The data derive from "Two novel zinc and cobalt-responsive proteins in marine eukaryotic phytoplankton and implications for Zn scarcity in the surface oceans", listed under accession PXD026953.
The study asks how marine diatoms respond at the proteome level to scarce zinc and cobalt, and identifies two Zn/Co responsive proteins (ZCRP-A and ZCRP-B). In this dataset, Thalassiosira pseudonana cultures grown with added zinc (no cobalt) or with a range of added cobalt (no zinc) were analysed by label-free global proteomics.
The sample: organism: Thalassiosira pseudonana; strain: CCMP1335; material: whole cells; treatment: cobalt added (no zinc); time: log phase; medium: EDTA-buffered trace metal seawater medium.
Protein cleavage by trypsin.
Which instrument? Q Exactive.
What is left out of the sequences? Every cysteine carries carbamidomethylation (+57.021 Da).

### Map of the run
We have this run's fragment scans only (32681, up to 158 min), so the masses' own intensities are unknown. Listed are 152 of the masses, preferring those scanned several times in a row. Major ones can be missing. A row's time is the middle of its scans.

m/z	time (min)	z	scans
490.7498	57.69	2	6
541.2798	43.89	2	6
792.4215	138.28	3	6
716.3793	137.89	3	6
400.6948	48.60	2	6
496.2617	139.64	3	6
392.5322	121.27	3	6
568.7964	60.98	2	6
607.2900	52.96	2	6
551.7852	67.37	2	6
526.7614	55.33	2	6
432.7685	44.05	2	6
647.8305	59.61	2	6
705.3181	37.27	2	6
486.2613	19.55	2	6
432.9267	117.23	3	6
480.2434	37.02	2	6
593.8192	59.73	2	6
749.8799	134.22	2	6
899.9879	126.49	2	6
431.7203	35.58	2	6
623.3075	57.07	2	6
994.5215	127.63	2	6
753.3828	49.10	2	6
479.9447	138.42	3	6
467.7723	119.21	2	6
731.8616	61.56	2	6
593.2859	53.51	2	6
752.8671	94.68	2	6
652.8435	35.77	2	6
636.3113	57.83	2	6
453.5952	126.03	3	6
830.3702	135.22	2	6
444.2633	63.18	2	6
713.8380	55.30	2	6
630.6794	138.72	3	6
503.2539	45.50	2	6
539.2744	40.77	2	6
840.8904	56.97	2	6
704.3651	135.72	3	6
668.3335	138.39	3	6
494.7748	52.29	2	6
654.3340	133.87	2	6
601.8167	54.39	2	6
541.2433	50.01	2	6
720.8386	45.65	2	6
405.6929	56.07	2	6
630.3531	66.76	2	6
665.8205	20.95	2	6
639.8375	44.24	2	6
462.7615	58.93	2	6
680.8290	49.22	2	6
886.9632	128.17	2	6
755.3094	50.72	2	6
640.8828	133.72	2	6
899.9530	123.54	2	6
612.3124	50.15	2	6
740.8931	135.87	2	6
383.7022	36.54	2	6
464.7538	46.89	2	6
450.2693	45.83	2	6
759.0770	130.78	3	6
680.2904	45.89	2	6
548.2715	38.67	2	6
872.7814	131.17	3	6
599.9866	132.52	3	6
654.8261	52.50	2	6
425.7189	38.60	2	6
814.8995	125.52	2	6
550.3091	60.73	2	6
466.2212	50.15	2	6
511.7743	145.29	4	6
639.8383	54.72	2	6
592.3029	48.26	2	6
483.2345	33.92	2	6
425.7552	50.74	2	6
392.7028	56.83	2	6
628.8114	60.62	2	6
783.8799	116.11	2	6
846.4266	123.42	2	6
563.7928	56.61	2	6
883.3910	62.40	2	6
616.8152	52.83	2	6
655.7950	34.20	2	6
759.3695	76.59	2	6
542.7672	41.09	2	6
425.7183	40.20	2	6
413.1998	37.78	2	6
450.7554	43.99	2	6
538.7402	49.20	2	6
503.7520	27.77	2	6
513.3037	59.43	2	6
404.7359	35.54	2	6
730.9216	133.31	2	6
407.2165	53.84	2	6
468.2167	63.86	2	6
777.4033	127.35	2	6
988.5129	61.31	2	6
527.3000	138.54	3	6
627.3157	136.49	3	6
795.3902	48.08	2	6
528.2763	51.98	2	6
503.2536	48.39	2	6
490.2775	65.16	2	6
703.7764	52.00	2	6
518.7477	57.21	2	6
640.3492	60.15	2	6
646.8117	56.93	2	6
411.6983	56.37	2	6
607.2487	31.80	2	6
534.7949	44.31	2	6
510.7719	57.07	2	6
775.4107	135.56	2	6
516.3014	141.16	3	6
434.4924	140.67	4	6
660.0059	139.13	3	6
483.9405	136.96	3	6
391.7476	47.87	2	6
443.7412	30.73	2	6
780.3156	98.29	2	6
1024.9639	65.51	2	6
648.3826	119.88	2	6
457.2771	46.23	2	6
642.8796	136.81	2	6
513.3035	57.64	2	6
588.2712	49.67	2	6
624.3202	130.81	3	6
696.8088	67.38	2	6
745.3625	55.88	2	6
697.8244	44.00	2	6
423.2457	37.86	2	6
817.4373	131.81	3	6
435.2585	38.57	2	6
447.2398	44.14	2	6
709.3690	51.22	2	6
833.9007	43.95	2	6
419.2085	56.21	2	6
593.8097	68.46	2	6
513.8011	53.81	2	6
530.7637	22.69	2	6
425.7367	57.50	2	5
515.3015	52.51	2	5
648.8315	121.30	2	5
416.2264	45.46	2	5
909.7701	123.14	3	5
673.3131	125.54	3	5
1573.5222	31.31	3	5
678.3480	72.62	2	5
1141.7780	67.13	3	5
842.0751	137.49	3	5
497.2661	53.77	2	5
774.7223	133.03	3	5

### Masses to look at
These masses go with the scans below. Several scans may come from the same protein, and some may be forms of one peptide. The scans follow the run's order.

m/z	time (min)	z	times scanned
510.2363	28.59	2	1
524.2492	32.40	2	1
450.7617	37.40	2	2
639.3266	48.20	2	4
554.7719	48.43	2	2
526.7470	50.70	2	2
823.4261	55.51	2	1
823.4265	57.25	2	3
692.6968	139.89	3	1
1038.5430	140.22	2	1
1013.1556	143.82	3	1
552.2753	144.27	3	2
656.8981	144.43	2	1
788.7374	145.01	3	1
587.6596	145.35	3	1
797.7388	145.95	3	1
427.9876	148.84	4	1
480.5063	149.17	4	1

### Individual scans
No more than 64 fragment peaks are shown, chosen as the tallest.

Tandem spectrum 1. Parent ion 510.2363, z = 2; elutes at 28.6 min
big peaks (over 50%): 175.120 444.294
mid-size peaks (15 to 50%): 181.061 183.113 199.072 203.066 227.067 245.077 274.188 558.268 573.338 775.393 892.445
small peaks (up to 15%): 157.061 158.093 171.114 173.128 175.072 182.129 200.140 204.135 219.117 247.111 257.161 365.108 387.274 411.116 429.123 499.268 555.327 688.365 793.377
Plausible peptides:
#1 EDSDEGIVR | 99%
From: Elongation factor G, mitochondrial (THAPSDRAFT_25629, B8CET1, Thalassiosira pseudonana)
Peak assignments: 444.294 (y4), 175.120 (y1), 573.338 (y5), 274.188 (y2), 227.067 (b2-H2O), 245.077 (b2), 203.066 (internal DS), 775.393 (y7), 555.327 (y5-H2O), 387.274 (y3), 257.161 (y2-NH3), 429.123 (b4-H2O), 688.365 (y6), 171.114 (internal GI), 158.093 (y1-NH3), 175.072 (internal DS-CO)

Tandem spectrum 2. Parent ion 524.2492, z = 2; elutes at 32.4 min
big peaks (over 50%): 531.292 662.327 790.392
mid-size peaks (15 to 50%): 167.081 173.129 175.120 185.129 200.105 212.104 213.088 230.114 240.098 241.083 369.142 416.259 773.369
Plausible peptides:
#1 QEQMDQIR | 99%
From: inositol-3-phosphate synthase (THAPSDRAFT_36788, B8CA22, Thalassiosira pseudonana)
Peak assignments: 531.292 (y4), 662.327 (y5), 790.392 (y6), 369.142 (b3-NH3), 773.369 (y6-NH3), 175.120 (y1), 241.083 (b2-NH3), 230.114 (a2), 416.259 (y3), 240.098 (b2-H2O)

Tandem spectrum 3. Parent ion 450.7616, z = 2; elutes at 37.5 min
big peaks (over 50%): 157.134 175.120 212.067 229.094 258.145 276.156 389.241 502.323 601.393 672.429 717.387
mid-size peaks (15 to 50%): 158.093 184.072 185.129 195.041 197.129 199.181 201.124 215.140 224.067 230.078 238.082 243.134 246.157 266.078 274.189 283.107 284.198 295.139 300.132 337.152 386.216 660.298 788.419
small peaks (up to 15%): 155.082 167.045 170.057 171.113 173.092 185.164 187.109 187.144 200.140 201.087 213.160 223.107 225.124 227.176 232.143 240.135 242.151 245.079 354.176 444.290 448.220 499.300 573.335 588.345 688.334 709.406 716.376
Plausible peptides:
#1 NNAVILEK | 98%
From: Elongation factor G, mitochondrial (THAPSDRAFT_25629, B8CET1, Thalassiosira pseudonana)
Peak assignments: 389.241 (y3), 502.323 (y4), 229.094 (b2), 258.145 (y2-H2O), 212.067 (b2-NH3), 276.156 (y2), 672.429 (y6), 601.393 (y5), 300.132 (b3), 283.107 (b3-NH3), 284.198 (internal AVI)

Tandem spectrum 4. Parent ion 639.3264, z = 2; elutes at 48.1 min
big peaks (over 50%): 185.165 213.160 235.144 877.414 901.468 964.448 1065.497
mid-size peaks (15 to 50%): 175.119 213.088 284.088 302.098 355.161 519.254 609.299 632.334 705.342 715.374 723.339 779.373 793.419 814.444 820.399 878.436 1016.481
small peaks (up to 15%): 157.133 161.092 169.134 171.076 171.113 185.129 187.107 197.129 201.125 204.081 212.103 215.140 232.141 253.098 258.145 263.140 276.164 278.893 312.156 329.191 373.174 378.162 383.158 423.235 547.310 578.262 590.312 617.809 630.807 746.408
Plausible peptides:
#1 VLTSGPNGEFTR | 99%
From: Uncharacterized protein (THAPSDRAFT_25692, B8CFB2, Thalassiosira pseudonana)
Peak assignments: 185.165 (a2), 1065.497 (y10), 964.448 (y9), 213.160 (b2), 877.414 (y8), 820.399 (y7), 175.119 (y1), 609.299 (y5), 723.339 (y6), 423.235 (y3), 276.164 (y2), 215.140 (internal LT), 197.129 (internal LT-H2O), 212.103 (internal PN)

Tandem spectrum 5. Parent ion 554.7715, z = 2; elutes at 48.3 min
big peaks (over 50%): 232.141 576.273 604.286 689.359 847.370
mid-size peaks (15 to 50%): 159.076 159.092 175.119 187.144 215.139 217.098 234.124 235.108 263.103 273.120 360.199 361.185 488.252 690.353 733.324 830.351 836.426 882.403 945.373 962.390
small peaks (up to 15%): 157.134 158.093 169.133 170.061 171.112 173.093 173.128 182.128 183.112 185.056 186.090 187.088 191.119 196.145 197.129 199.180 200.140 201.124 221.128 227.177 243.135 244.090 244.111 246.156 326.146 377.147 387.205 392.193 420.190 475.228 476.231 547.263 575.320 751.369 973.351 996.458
Plausible peptides:
#1 TGNFITDNAR | 99%
From: protein-disulfide reductase (THAPSDRAFT_25128, B8LCI0, Thalassiosira pseudonana)
Peak assignments: 576.273 (y5), 689.359 (y6), 175.119 (y1), 273.120 (b3), 836.426 (y7), 360.199 (y3), 159.076 (b2), 475.228 (y4), 420.190 (b4), 392.193 (a4), 158.093 (y1-NH3), 246.156 (y2)

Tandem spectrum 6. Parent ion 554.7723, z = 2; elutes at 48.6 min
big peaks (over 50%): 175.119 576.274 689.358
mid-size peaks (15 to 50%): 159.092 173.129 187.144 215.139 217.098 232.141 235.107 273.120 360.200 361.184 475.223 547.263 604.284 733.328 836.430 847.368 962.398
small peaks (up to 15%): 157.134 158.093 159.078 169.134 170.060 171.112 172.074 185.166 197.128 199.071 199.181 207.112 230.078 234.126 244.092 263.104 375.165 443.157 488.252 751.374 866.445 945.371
The same precursor as scan 5 and at about the same time. Recurring here: that scan's b2, b3, y1, y3, y4, y5, y6 and y7.
Plausible peptides:
#1 TGNFITDNAR | 99%
From: protein-disulfide reductase (THAPSDRAFT_25128, B8LCI0, Thalassiosira pseudonana)
Peak assignments: 576.274 (y5), 689.358 (y6), 175.119 (y1), 836.430 (y7), 215.139 (internal IT), 273.120 (b3), 187.144 (internal IT-CO), 360.200 (y3), 475.223 (y4), 159.078 (b2), 158.093 (y1-NH3), 197.128 (internal IT-H2O), 230.078 (internal DN), 172.074 (internal GN)

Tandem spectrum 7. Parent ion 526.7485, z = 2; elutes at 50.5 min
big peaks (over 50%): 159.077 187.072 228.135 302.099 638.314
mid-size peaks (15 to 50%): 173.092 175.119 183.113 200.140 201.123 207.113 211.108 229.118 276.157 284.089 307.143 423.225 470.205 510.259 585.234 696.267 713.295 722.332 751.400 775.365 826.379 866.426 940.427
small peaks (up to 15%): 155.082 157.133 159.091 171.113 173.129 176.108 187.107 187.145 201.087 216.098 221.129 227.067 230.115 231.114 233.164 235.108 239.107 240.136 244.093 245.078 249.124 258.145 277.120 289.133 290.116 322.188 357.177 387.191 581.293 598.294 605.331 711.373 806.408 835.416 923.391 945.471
Plausible peptides:
#1 GEDLGASFEK | 99%
From: Elongation factor G, mitochondrial (THAPSDRAFT_25629, B8CET1, Thalassiosira pseudonana)
Peak assignments: 638.314 (y6), 187.072 (b2), 302.099 (b3), 159.077 (a2), 866.426 (y8), 510.259 (y4), 751.400 (y7), 423.225 (y3), 276.157 (y2), 284.089 (b3-H2O), 216.098 (internal GAS), 258.145 (y2-H2O), 581.293 (y5), 357.177 (internal DLGA)

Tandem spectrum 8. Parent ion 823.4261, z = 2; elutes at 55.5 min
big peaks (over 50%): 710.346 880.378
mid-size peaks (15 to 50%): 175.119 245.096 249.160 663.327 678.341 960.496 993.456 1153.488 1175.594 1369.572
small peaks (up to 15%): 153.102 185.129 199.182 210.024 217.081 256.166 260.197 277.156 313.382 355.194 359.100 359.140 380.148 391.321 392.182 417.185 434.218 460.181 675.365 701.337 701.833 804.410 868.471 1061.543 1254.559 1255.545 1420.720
Plausible peptides:
#1 ILPM[+15.9949]NTGVEGGETAIK | 90%
From: Ornithine aminotransferase (THAPSDRAFT_27892, B8BZE7, Thalassiosira pseudonana)
Peak assignments: 710.346 (y14^2), 1175.594 (y12), 960.496 (y10), 678.341 (y14-CH4SO^2), 199.182 (a2), 804.410 (y8), 359.140 (internal PM[+15.9949]N), 675.365 (y7), 701.833 (y14-NH3^2), 1061.543 (y11), 701.337 (y14-H2O^2), 260.197 (y2)
Probable co-eluting peptide: IYDTCIGCTQCVR, 2+, precursor 823.36. Ions: 175.119 (y1), 277.156 (b2), 392.182 (b3), 434.218 (y3), 663.327 (y5), 880.378 (y7), 993.456 (y8), 1153.488 (y9), 1369.572 (y11)

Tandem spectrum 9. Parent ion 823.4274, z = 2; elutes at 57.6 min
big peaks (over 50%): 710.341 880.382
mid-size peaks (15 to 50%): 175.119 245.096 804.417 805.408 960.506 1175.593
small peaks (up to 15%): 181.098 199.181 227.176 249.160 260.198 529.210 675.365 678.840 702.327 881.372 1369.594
Same precursor as scan 8, but 2 min later. Recurring here: that scan's y2, y7, y8, y10, y12 and y14^2.
Plausible peptides:
#1 ILPM[+15.9949]NTGVEGGETAIK | 90%
From: Ornithine aminotransferase (THAPSDRAFT_27892, B8BZE7, Thalassiosira pseudonana)
Peak assignments: 710.341 (y14^2), 245.096 (internal PM[+15.9949]), 1175.593 (y12), 960.506 (y10), 804.417 (y8), 675.365 (y7), 260.198 (y2), 227.176 (b2), 199.181 (a2)

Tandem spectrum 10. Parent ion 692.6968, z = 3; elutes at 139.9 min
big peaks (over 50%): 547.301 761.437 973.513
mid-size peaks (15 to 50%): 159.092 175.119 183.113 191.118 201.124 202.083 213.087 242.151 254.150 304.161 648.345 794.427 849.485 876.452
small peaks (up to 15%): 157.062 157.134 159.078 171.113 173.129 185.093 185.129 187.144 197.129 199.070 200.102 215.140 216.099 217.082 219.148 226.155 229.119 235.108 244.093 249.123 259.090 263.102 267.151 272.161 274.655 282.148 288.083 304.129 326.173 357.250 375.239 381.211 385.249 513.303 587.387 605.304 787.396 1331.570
Plausible peptides:
#1 LSAIQFTDLNPDLTPFQR | 99%
From: V-type proton ATPase subunit a (THAPSDRAFT_40728, B8C2N9, Thalassiosira pseudonana)
Peak assignments: 547.301 (y4), 973.513 (y8), 761.437 (y6), 175.119 (y1), 201.124 (b2), 213.087 (internal PD), 876.452 (b8), 254.150 (b3-H2O), 648.345 (y5), 183.113 (b2-H2O), 242.151 (internal IQ), 272.161 (b3), 215.140 (internal LT), 249.123 (internal FT), 513.303 (b5), 326.173 (internal PDL), 185.093 (internal PD-CO), 173.129 (a2), 357.250 (a4), 185.129 (internal AI), 229.119 (internal DL), 385.249 (b4), 217.082 (internal TD), 157.134 (internal AI-CO), 199.070 (internal TD-H2O), 187.144 (internal LT-CO), 197.129 (internal LT-H2O), 159.078 (internal SA)

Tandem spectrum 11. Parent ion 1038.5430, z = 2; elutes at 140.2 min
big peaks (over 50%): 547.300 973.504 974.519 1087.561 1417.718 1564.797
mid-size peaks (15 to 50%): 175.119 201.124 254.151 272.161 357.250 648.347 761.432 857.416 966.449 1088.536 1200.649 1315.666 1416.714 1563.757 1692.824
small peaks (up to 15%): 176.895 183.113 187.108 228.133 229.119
The same neutral mass as scan 10, in a different charge state and at about the same time. The peaks in common include scan 10's b2, b3, y1, y4, y5 and y8.
Plausible peptides:
#1 LSAIQFTDLNPDLTPFQR | 99%
From: V-type proton ATPase subunit a (THAPSDRAFT_40728, B8C2N9, Thalassiosira pseudonana)
Peak assignments: 973.504 (y8), 547.300 (y4), 1087.561 (y9), 1315.666 (b12), 254.151 (b3-H2O), 175.119 (y1), 1416.714 (y12), 648.347 (y5), 1563.757 (y13), 761.432 (b7), 272.161 (b3), 201.124 (b2), 1200.649 (b11), 229.119 (internal DL), 183.113 (b2-H2O), 228.133 (internal LN)

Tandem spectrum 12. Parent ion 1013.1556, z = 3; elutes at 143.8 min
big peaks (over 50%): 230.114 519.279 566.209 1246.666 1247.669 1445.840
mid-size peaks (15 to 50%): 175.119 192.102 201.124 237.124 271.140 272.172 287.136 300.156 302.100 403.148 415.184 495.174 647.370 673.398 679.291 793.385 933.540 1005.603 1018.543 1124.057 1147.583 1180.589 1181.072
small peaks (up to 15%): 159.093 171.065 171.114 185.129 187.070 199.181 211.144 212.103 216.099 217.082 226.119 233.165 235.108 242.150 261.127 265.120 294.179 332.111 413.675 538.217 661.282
Plausible peptides:
#1 YTDDAIIADFSYDTTVVEGNTVKPSSTK | 90%
From: inositol-3-phosphate synthase (THAPSDRAFT_36788, B8CA22, Thalassiosira pseudonana)
Peak assignments: 519.279 (y5), 1247.669 (y12+i), 1246.666 (y12), 566.209 (b5), 302.100 (internal DDA), 300.156 (internal DAI), 403.148 (internal TDDA), 1147.583 (y11), 647.370 (y6), 415.184 (internal DDAI), 237.124 (a2), 679.291 (b6), 1018.543 (y10), 495.174 (b4), 265.120 (b2), 332.111 (internal TDD), 661.282 (b6-H2O), 538.217 (a5), 159.093 (y3-H2O^2)

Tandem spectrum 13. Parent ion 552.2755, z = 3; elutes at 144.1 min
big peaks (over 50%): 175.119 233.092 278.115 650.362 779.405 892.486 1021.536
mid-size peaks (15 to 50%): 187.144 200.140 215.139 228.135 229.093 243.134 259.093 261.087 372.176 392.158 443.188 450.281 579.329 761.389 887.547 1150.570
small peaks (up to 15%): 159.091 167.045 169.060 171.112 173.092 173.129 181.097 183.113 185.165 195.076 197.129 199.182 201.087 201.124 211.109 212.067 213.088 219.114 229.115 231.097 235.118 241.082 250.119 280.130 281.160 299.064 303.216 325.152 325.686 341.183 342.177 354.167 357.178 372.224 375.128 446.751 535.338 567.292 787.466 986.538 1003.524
Plausible peptides:
#1 YNNLEELEAEFKR | 99%
From: Ornithine aminotransferase (THAPSDRAFT_27892, B8BZE7, Thalassiosira pseudonana)
Peak assignments: 779.405 (y6), 650.362 (y5), 175.119 (y1), 892.486 (y7), 278.115 (b2), 1021.536 (y8), 200.140 (internal NL-CO), 1150.570 (y9), 229.093 (internal NN), 579.329 (y4), 450.281 (y3), 215.139 (internal LE-CO), 261.087 (b2-NH3), 228.135 (internal NL), 243.134 (internal LE), 392.158 (b3), 761.389 (y6-H2O), 259.093 (internal EE), 372.176 (internal LEE), 357.178 (internal NLE), 325.686 (y5^2), 250.119 (a2), 201.087 (internal EA), 342.177 (internal NNL), 375.128 (b3-NH3), 303.216 (y2), 1003.524 (y8-H2O), 231.097 (internal EE-CO), 241.082 (internal EE-H2O), 446.751 (y7^2), 281.160 (y4-H2O^2), 354.167 (internal LEE-H2O), 173.092 (internal EA-CO)

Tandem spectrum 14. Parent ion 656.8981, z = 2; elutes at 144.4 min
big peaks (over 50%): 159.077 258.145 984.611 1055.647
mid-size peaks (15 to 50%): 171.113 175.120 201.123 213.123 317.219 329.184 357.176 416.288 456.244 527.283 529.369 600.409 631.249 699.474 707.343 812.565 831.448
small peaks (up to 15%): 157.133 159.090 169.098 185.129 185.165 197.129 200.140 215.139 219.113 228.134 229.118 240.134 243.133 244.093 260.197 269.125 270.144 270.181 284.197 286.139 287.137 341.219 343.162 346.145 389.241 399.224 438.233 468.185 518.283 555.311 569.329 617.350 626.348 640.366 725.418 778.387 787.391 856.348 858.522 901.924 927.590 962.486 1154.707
Plausible peptides:
#1 SAVAGDIVALVGLK | 99%
From: Elongation factor G, mitochondrial (THAPSDRAFT_25629, B8CET1, Thalassiosira pseudonana)
Peak assignments: 258.145 (b3), 1055.647 (y11), 159.077 (b2), 984.611 (y10), 317.219 (y3), 699.474 (y7), 600.409 (y6), 416.288 (y4), 171.113 (internal AV), 529.369 (y5), 329.184 (b4), 812.565 (y8), 357.176 (internal AGDI), 201.123 (internal DI-CO), 927.590 (y9), 343.162 (internal VAGD), 228.134 (internal VAG), 229.118 (internal DI), 286.139 (internal GDI), 284.197 (internal IVA), 244.093 (internal AGD), 341.219 (internal ALVG), 240.134 (b3-H2O), 1154.707 (y12), 399.224 (internal DIVA), 270.181 (internal LVG), 185.129 (internal AL), 260.197 (y2), 157.133 (internal AL-CO)
Probable co-eluting peptide: TDHNYPAGFMDVVELEK, 3+, precursor 655.64. Ions: 389.241 (y3), 468.185 (b4), 518.283 (y4), 617.350 (y5), 631.249 (b5), 831.448 (y7), 962.486 (y8)

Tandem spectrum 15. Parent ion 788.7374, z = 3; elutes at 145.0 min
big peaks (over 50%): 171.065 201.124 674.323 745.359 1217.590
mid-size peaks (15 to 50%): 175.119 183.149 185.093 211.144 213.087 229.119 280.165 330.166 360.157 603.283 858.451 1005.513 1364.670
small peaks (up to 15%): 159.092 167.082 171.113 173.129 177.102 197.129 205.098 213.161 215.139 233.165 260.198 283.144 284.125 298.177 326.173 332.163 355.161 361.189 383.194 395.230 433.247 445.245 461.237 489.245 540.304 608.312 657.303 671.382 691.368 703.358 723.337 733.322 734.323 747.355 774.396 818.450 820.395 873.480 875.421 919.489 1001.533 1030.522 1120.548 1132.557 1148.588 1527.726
Plausible peptides:
#1 DITPLPSIYFPDFIAANQGER | 99%
From: inositol-3-phosphate synthase (THAPSDRAFT_36788, B8CA22, Thalassiosira pseudonana)
Peak assignments: 745.359 (y7), 201.124 (a2), 1217.590 (y11), 674.323 (y6), 229.119 (b2), 213.087 (internal PD), 603.283 (y5), 360.157 (internal FPD), 858.451 (y8), 175.119 (y1), 280.165 (internal LPS-H2O), 330.166 (b3), 183.149 (internal PL-CO), 211.144 (internal PL), 1005.513 (y9), 1364.670 (y12), 185.093 (internal PS), 1120.548 (y10), 298.177 (internal LPS), 1527.726 (y13), 361.189 (y3), 197.129 (internal IT-H2O), 461.237 (internal PSIY), 215.139 (internal IT), 608.312 (internal PSIYF), 671.382 (internal PLPSIY), 540.304 (b5), 657.303 (y6-NH3), 167.082 (internal PS-H2O), 489.245 (y4), 395.230 (internal PLPS)

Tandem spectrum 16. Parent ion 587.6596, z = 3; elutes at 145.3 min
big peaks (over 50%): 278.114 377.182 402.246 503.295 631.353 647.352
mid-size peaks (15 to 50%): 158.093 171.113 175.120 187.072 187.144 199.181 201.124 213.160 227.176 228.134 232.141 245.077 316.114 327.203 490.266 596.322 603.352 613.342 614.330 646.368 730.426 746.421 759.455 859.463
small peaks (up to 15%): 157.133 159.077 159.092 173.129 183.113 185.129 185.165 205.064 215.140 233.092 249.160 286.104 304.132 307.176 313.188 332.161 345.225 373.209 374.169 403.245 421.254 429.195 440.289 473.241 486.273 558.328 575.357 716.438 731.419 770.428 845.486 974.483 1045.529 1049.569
Plausible peptides:
#1 YNVLLIADEVQTGLGR | 99%
From: Ornithine aminotransferase (THAPSDRAFT_27892, B8BZE7, Thalassiosira pseudonana)
Peak assignments: 631.353 (y6), 503.295 (y5), 278.114 (b2), 402.246 (y4), 377.182 (b3), 175.120 (y1), 614.330 (y6-NH3), 199.181 (internal LL-CO), 490.266 (b4), 316.114 (internal ADE), 232.141 (y2), 228.134 (internal VQ), 187.072 (internal AD), 730.426 (y7), 603.352 (b5), 245.077 (internal DE), 213.160 (internal VL), 613.342 (y6-H2O), 859.463 (y8), 327.203 (internal NVL), 227.176 (internal LL), 158.093 (y1-NH3), 171.113 (internal GL), 974.483 (y9), 307.176 (y6-H2O^2), 185.129 (internal IA), 1045.529 (y10), 429.195 (internal IADE), 716.438 (b6), 157.133 (internal IA-CO), 159.077 (internal TG), 486.273 (y5-NH3), 575.357 (a5), 185.165 (internal VL-CO), 440.289 (internal NVLL), 473.241 (b4-NH3), 345.225 (y3)

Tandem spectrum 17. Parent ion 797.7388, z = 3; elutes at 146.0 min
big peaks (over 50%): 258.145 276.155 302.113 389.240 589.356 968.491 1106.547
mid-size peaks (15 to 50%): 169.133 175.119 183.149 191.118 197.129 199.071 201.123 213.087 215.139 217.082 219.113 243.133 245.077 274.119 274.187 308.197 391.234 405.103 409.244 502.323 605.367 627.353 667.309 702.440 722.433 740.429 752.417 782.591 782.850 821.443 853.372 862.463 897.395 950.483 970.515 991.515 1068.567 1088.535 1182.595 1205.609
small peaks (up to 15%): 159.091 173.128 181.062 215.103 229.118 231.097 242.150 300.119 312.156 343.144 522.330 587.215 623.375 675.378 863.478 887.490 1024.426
Plausible peptides:
#1 FAPPLTITESEVDECLSIIEK | 99%
From: Ornithine aminotransferase (THAPSDRAFT_27892, B8BZE7, Thalassiosira pseudonana)
Peak assignments: 589.356 (y5), 1106.547 (y9), 389.240 (y3), 258.145 (y2-H2O), 276.155 (y2), 702.440 (y6), 740.429 (b7), 862.463 (y7), 191.118 (a2), 502.323 (y4), 197.129 (internal LT-H2O), 201.123 (internal LS), 308.197 (internal PPL), 217.082 (internal ES), 1205.609 (y10), 199.071 (internal ES-H2O), 991.515 (y8), 722.433 (b7-H2O), 219.113 (b2), 409.244 (internal PPLT), 243.133 (internal IE), 970.515 (b9), 213.087 (internal TE-H2O), 245.077 (internal DE), 627.353 (b6), 1088.535 (y9-H2O), 215.139 (internal LT), 623.375 (internal PPLTIT), 522.330 (internal PPLTI), 231.097 (internal TE), 215.103 (internal VD), 229.118 (internal EV), 173.128 (internal LS-CO)

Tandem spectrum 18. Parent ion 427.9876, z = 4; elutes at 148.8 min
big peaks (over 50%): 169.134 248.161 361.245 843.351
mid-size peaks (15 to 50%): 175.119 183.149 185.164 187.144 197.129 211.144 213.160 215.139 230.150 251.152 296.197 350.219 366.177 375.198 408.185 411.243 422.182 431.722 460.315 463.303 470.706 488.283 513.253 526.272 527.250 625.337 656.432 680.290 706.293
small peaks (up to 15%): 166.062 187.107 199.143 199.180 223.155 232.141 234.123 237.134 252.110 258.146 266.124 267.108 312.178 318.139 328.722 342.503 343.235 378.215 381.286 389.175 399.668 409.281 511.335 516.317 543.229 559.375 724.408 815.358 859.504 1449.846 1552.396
Plausible peptides:
#1 YGAHNYHPLPVVLTK | 90%
From: Ornithine aminotransferase (THAPSDRAFT_27892, B8BZE7, Thalassiosira pseudonana)
Peak assignments: 248.161 (y2), 843.351 (b7), 361.245 (y3), 460.315 (y4), 656.432 (y6), 422.182 (b7^2), 296.197 (internal PVV), 527.250 (b9^2), 230.150 (y2-H2O), 470.706 (b8^2), 706.293 (b6), 543.229 (b5), 815.358 (a7), 328.722 (y6^2), 266.124 (internal GAH), 559.375 (y5), 343.235 (y3-H2O), 409.281 (internal LPVV)

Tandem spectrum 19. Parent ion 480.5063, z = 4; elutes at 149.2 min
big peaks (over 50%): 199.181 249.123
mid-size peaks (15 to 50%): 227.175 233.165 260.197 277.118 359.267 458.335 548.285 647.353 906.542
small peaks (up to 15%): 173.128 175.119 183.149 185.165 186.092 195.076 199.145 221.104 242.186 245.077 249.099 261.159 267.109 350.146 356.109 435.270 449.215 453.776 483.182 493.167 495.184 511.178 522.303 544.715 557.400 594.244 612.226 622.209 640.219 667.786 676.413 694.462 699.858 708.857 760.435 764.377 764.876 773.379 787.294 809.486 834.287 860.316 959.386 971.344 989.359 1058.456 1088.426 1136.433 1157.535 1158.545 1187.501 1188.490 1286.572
Plausible peptides:
#1 ILFEEDEHPDHVVVIK | 90%
From: inositol-3-phosphate synthase (THAPSDRAFT_36788, B8CA22, Thalassiosira pseudonana)
Peak assignments: 199.181 (a2), 249.123 (internal FE-CO), 906.542 (y8), 233.165 (internal LF-CO), 260.197 (y2), 227.175 (b2), 277.118 (internal FE), 359.267 (y3), 458.335 (y4), 647.353 (internal PDHVVV), 548.285 (internal PDHVV), 267.109 (internal EH), 773.379 (y13^2), 449.215 (internal PDHV), 261.159 (internal LF), 708.857 (y12^2), 249.099 (internal EH-H2O), 522.303 (y9^2), 350.146 (internal HPD), 435.270 (internal HVVV), 557.400 (y5), 511.178 (internal EDEH), 242.186 (y2-H2O), 694.462 (y6), 199.145 (internal VV), 764.876 (y13-NH3^2), 699.858 (y12-H2O^2), 453.776 (y8^2), 245.077 (internal ED), 809.486 (y7), 764.377 (y13-H2O^2)

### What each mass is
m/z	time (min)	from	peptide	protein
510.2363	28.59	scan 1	EDSDEGIVR	Elongation factor G, mitochondrial (B8CET1)
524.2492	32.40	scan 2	QEQMDQIR	inositol-3-phosphate synthase (B8CA22)
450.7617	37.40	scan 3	NNAVILEK	Elongation factor G, mitochondrial (B8CET1)
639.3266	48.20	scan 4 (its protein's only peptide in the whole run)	VLTSGPNGEFTR	Uncharacterized protein (B8CFB2) (rests on one peptide)
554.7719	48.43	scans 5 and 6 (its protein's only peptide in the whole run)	TGNFITDNAR	protein-disulfide reductase (B8LCI0) (rests on one peptide)
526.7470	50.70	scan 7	GEDLGASFEK	Elongation factor G, mitochondrial (B8CET1)
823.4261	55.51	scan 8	ILPM[+15.9949]NTGVEGGETAIK	Ornithine aminotransferase (B8BZE7)
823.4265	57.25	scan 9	ILPM[+15.9949]NTGVEGGETAIK	Ornithine aminotransferase (B8BZE7)
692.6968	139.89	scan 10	LSAIQFTDLNPDLTPFQR	V-type proton ATPase subunit a (B8C2N9)
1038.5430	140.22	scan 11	LSAIQFTDLNPDLTPFQR	V-type proton ATPase subunit a (B8C2N9)
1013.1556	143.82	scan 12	YTDDAIIADFSYDTTVVEGNTVKPSSTK	inositol-3-phosphate synthase (B8CA22)
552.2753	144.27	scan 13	YNNLEELEAEFKR	Ornithine aminotransferase (B8BZE7)
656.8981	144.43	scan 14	SAVAGDIVALVGLK	Elongation factor G, mitochondrial (B8CET1)
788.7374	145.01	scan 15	DITPLPSIYFPDFIAANQGER	inositol-3-phosphate synthase (B8CA22)
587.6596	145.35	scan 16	YNVLLIADEVQTGLGR	Ornithine aminotransferase (B8BZE7)
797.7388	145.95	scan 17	FAPPLTITESEVDECLSIIEK	Ornithine aminotransferase (B8BZE7)
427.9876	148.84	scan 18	YGAHNYHPLPVVLTK	Ornithine aminotransferase (B8BZE7)
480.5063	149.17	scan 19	ILFEEDEHPDHVVVIK	inositol-3-phosphate synthase (B8CA22)

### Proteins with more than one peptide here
- Scans 1, 3, 7 and 14: 4 peptides of Elongation factor G, mitochondrial (THAPSDRAFT_25629, B8CET1, Thalassiosira pseudonana). These scans cover residues 267-276, 381-389, 456-469 and 481-488 of its 790 residues.
- Scans 2, 12, 15 and 19: 4 peptides of inositol-3-phosphate synthase (THAPSDRAFT_36788, B8CA22, Thalassiosira pseudonana). These scans cover residues 20-47, 171-191, 201-208 and 370-385 of its 508 residues.
- Scans 8, 9, 13, 16, 17 and 18: 5 peptides of Ornithine aminotransferase (THAPSDRAFT_27892, B8BZE7, Thalassiosira pseudonana). These scans cover residues 55-69, 141-156, 214-226, 263-278 and 427-447 of its 455 residues.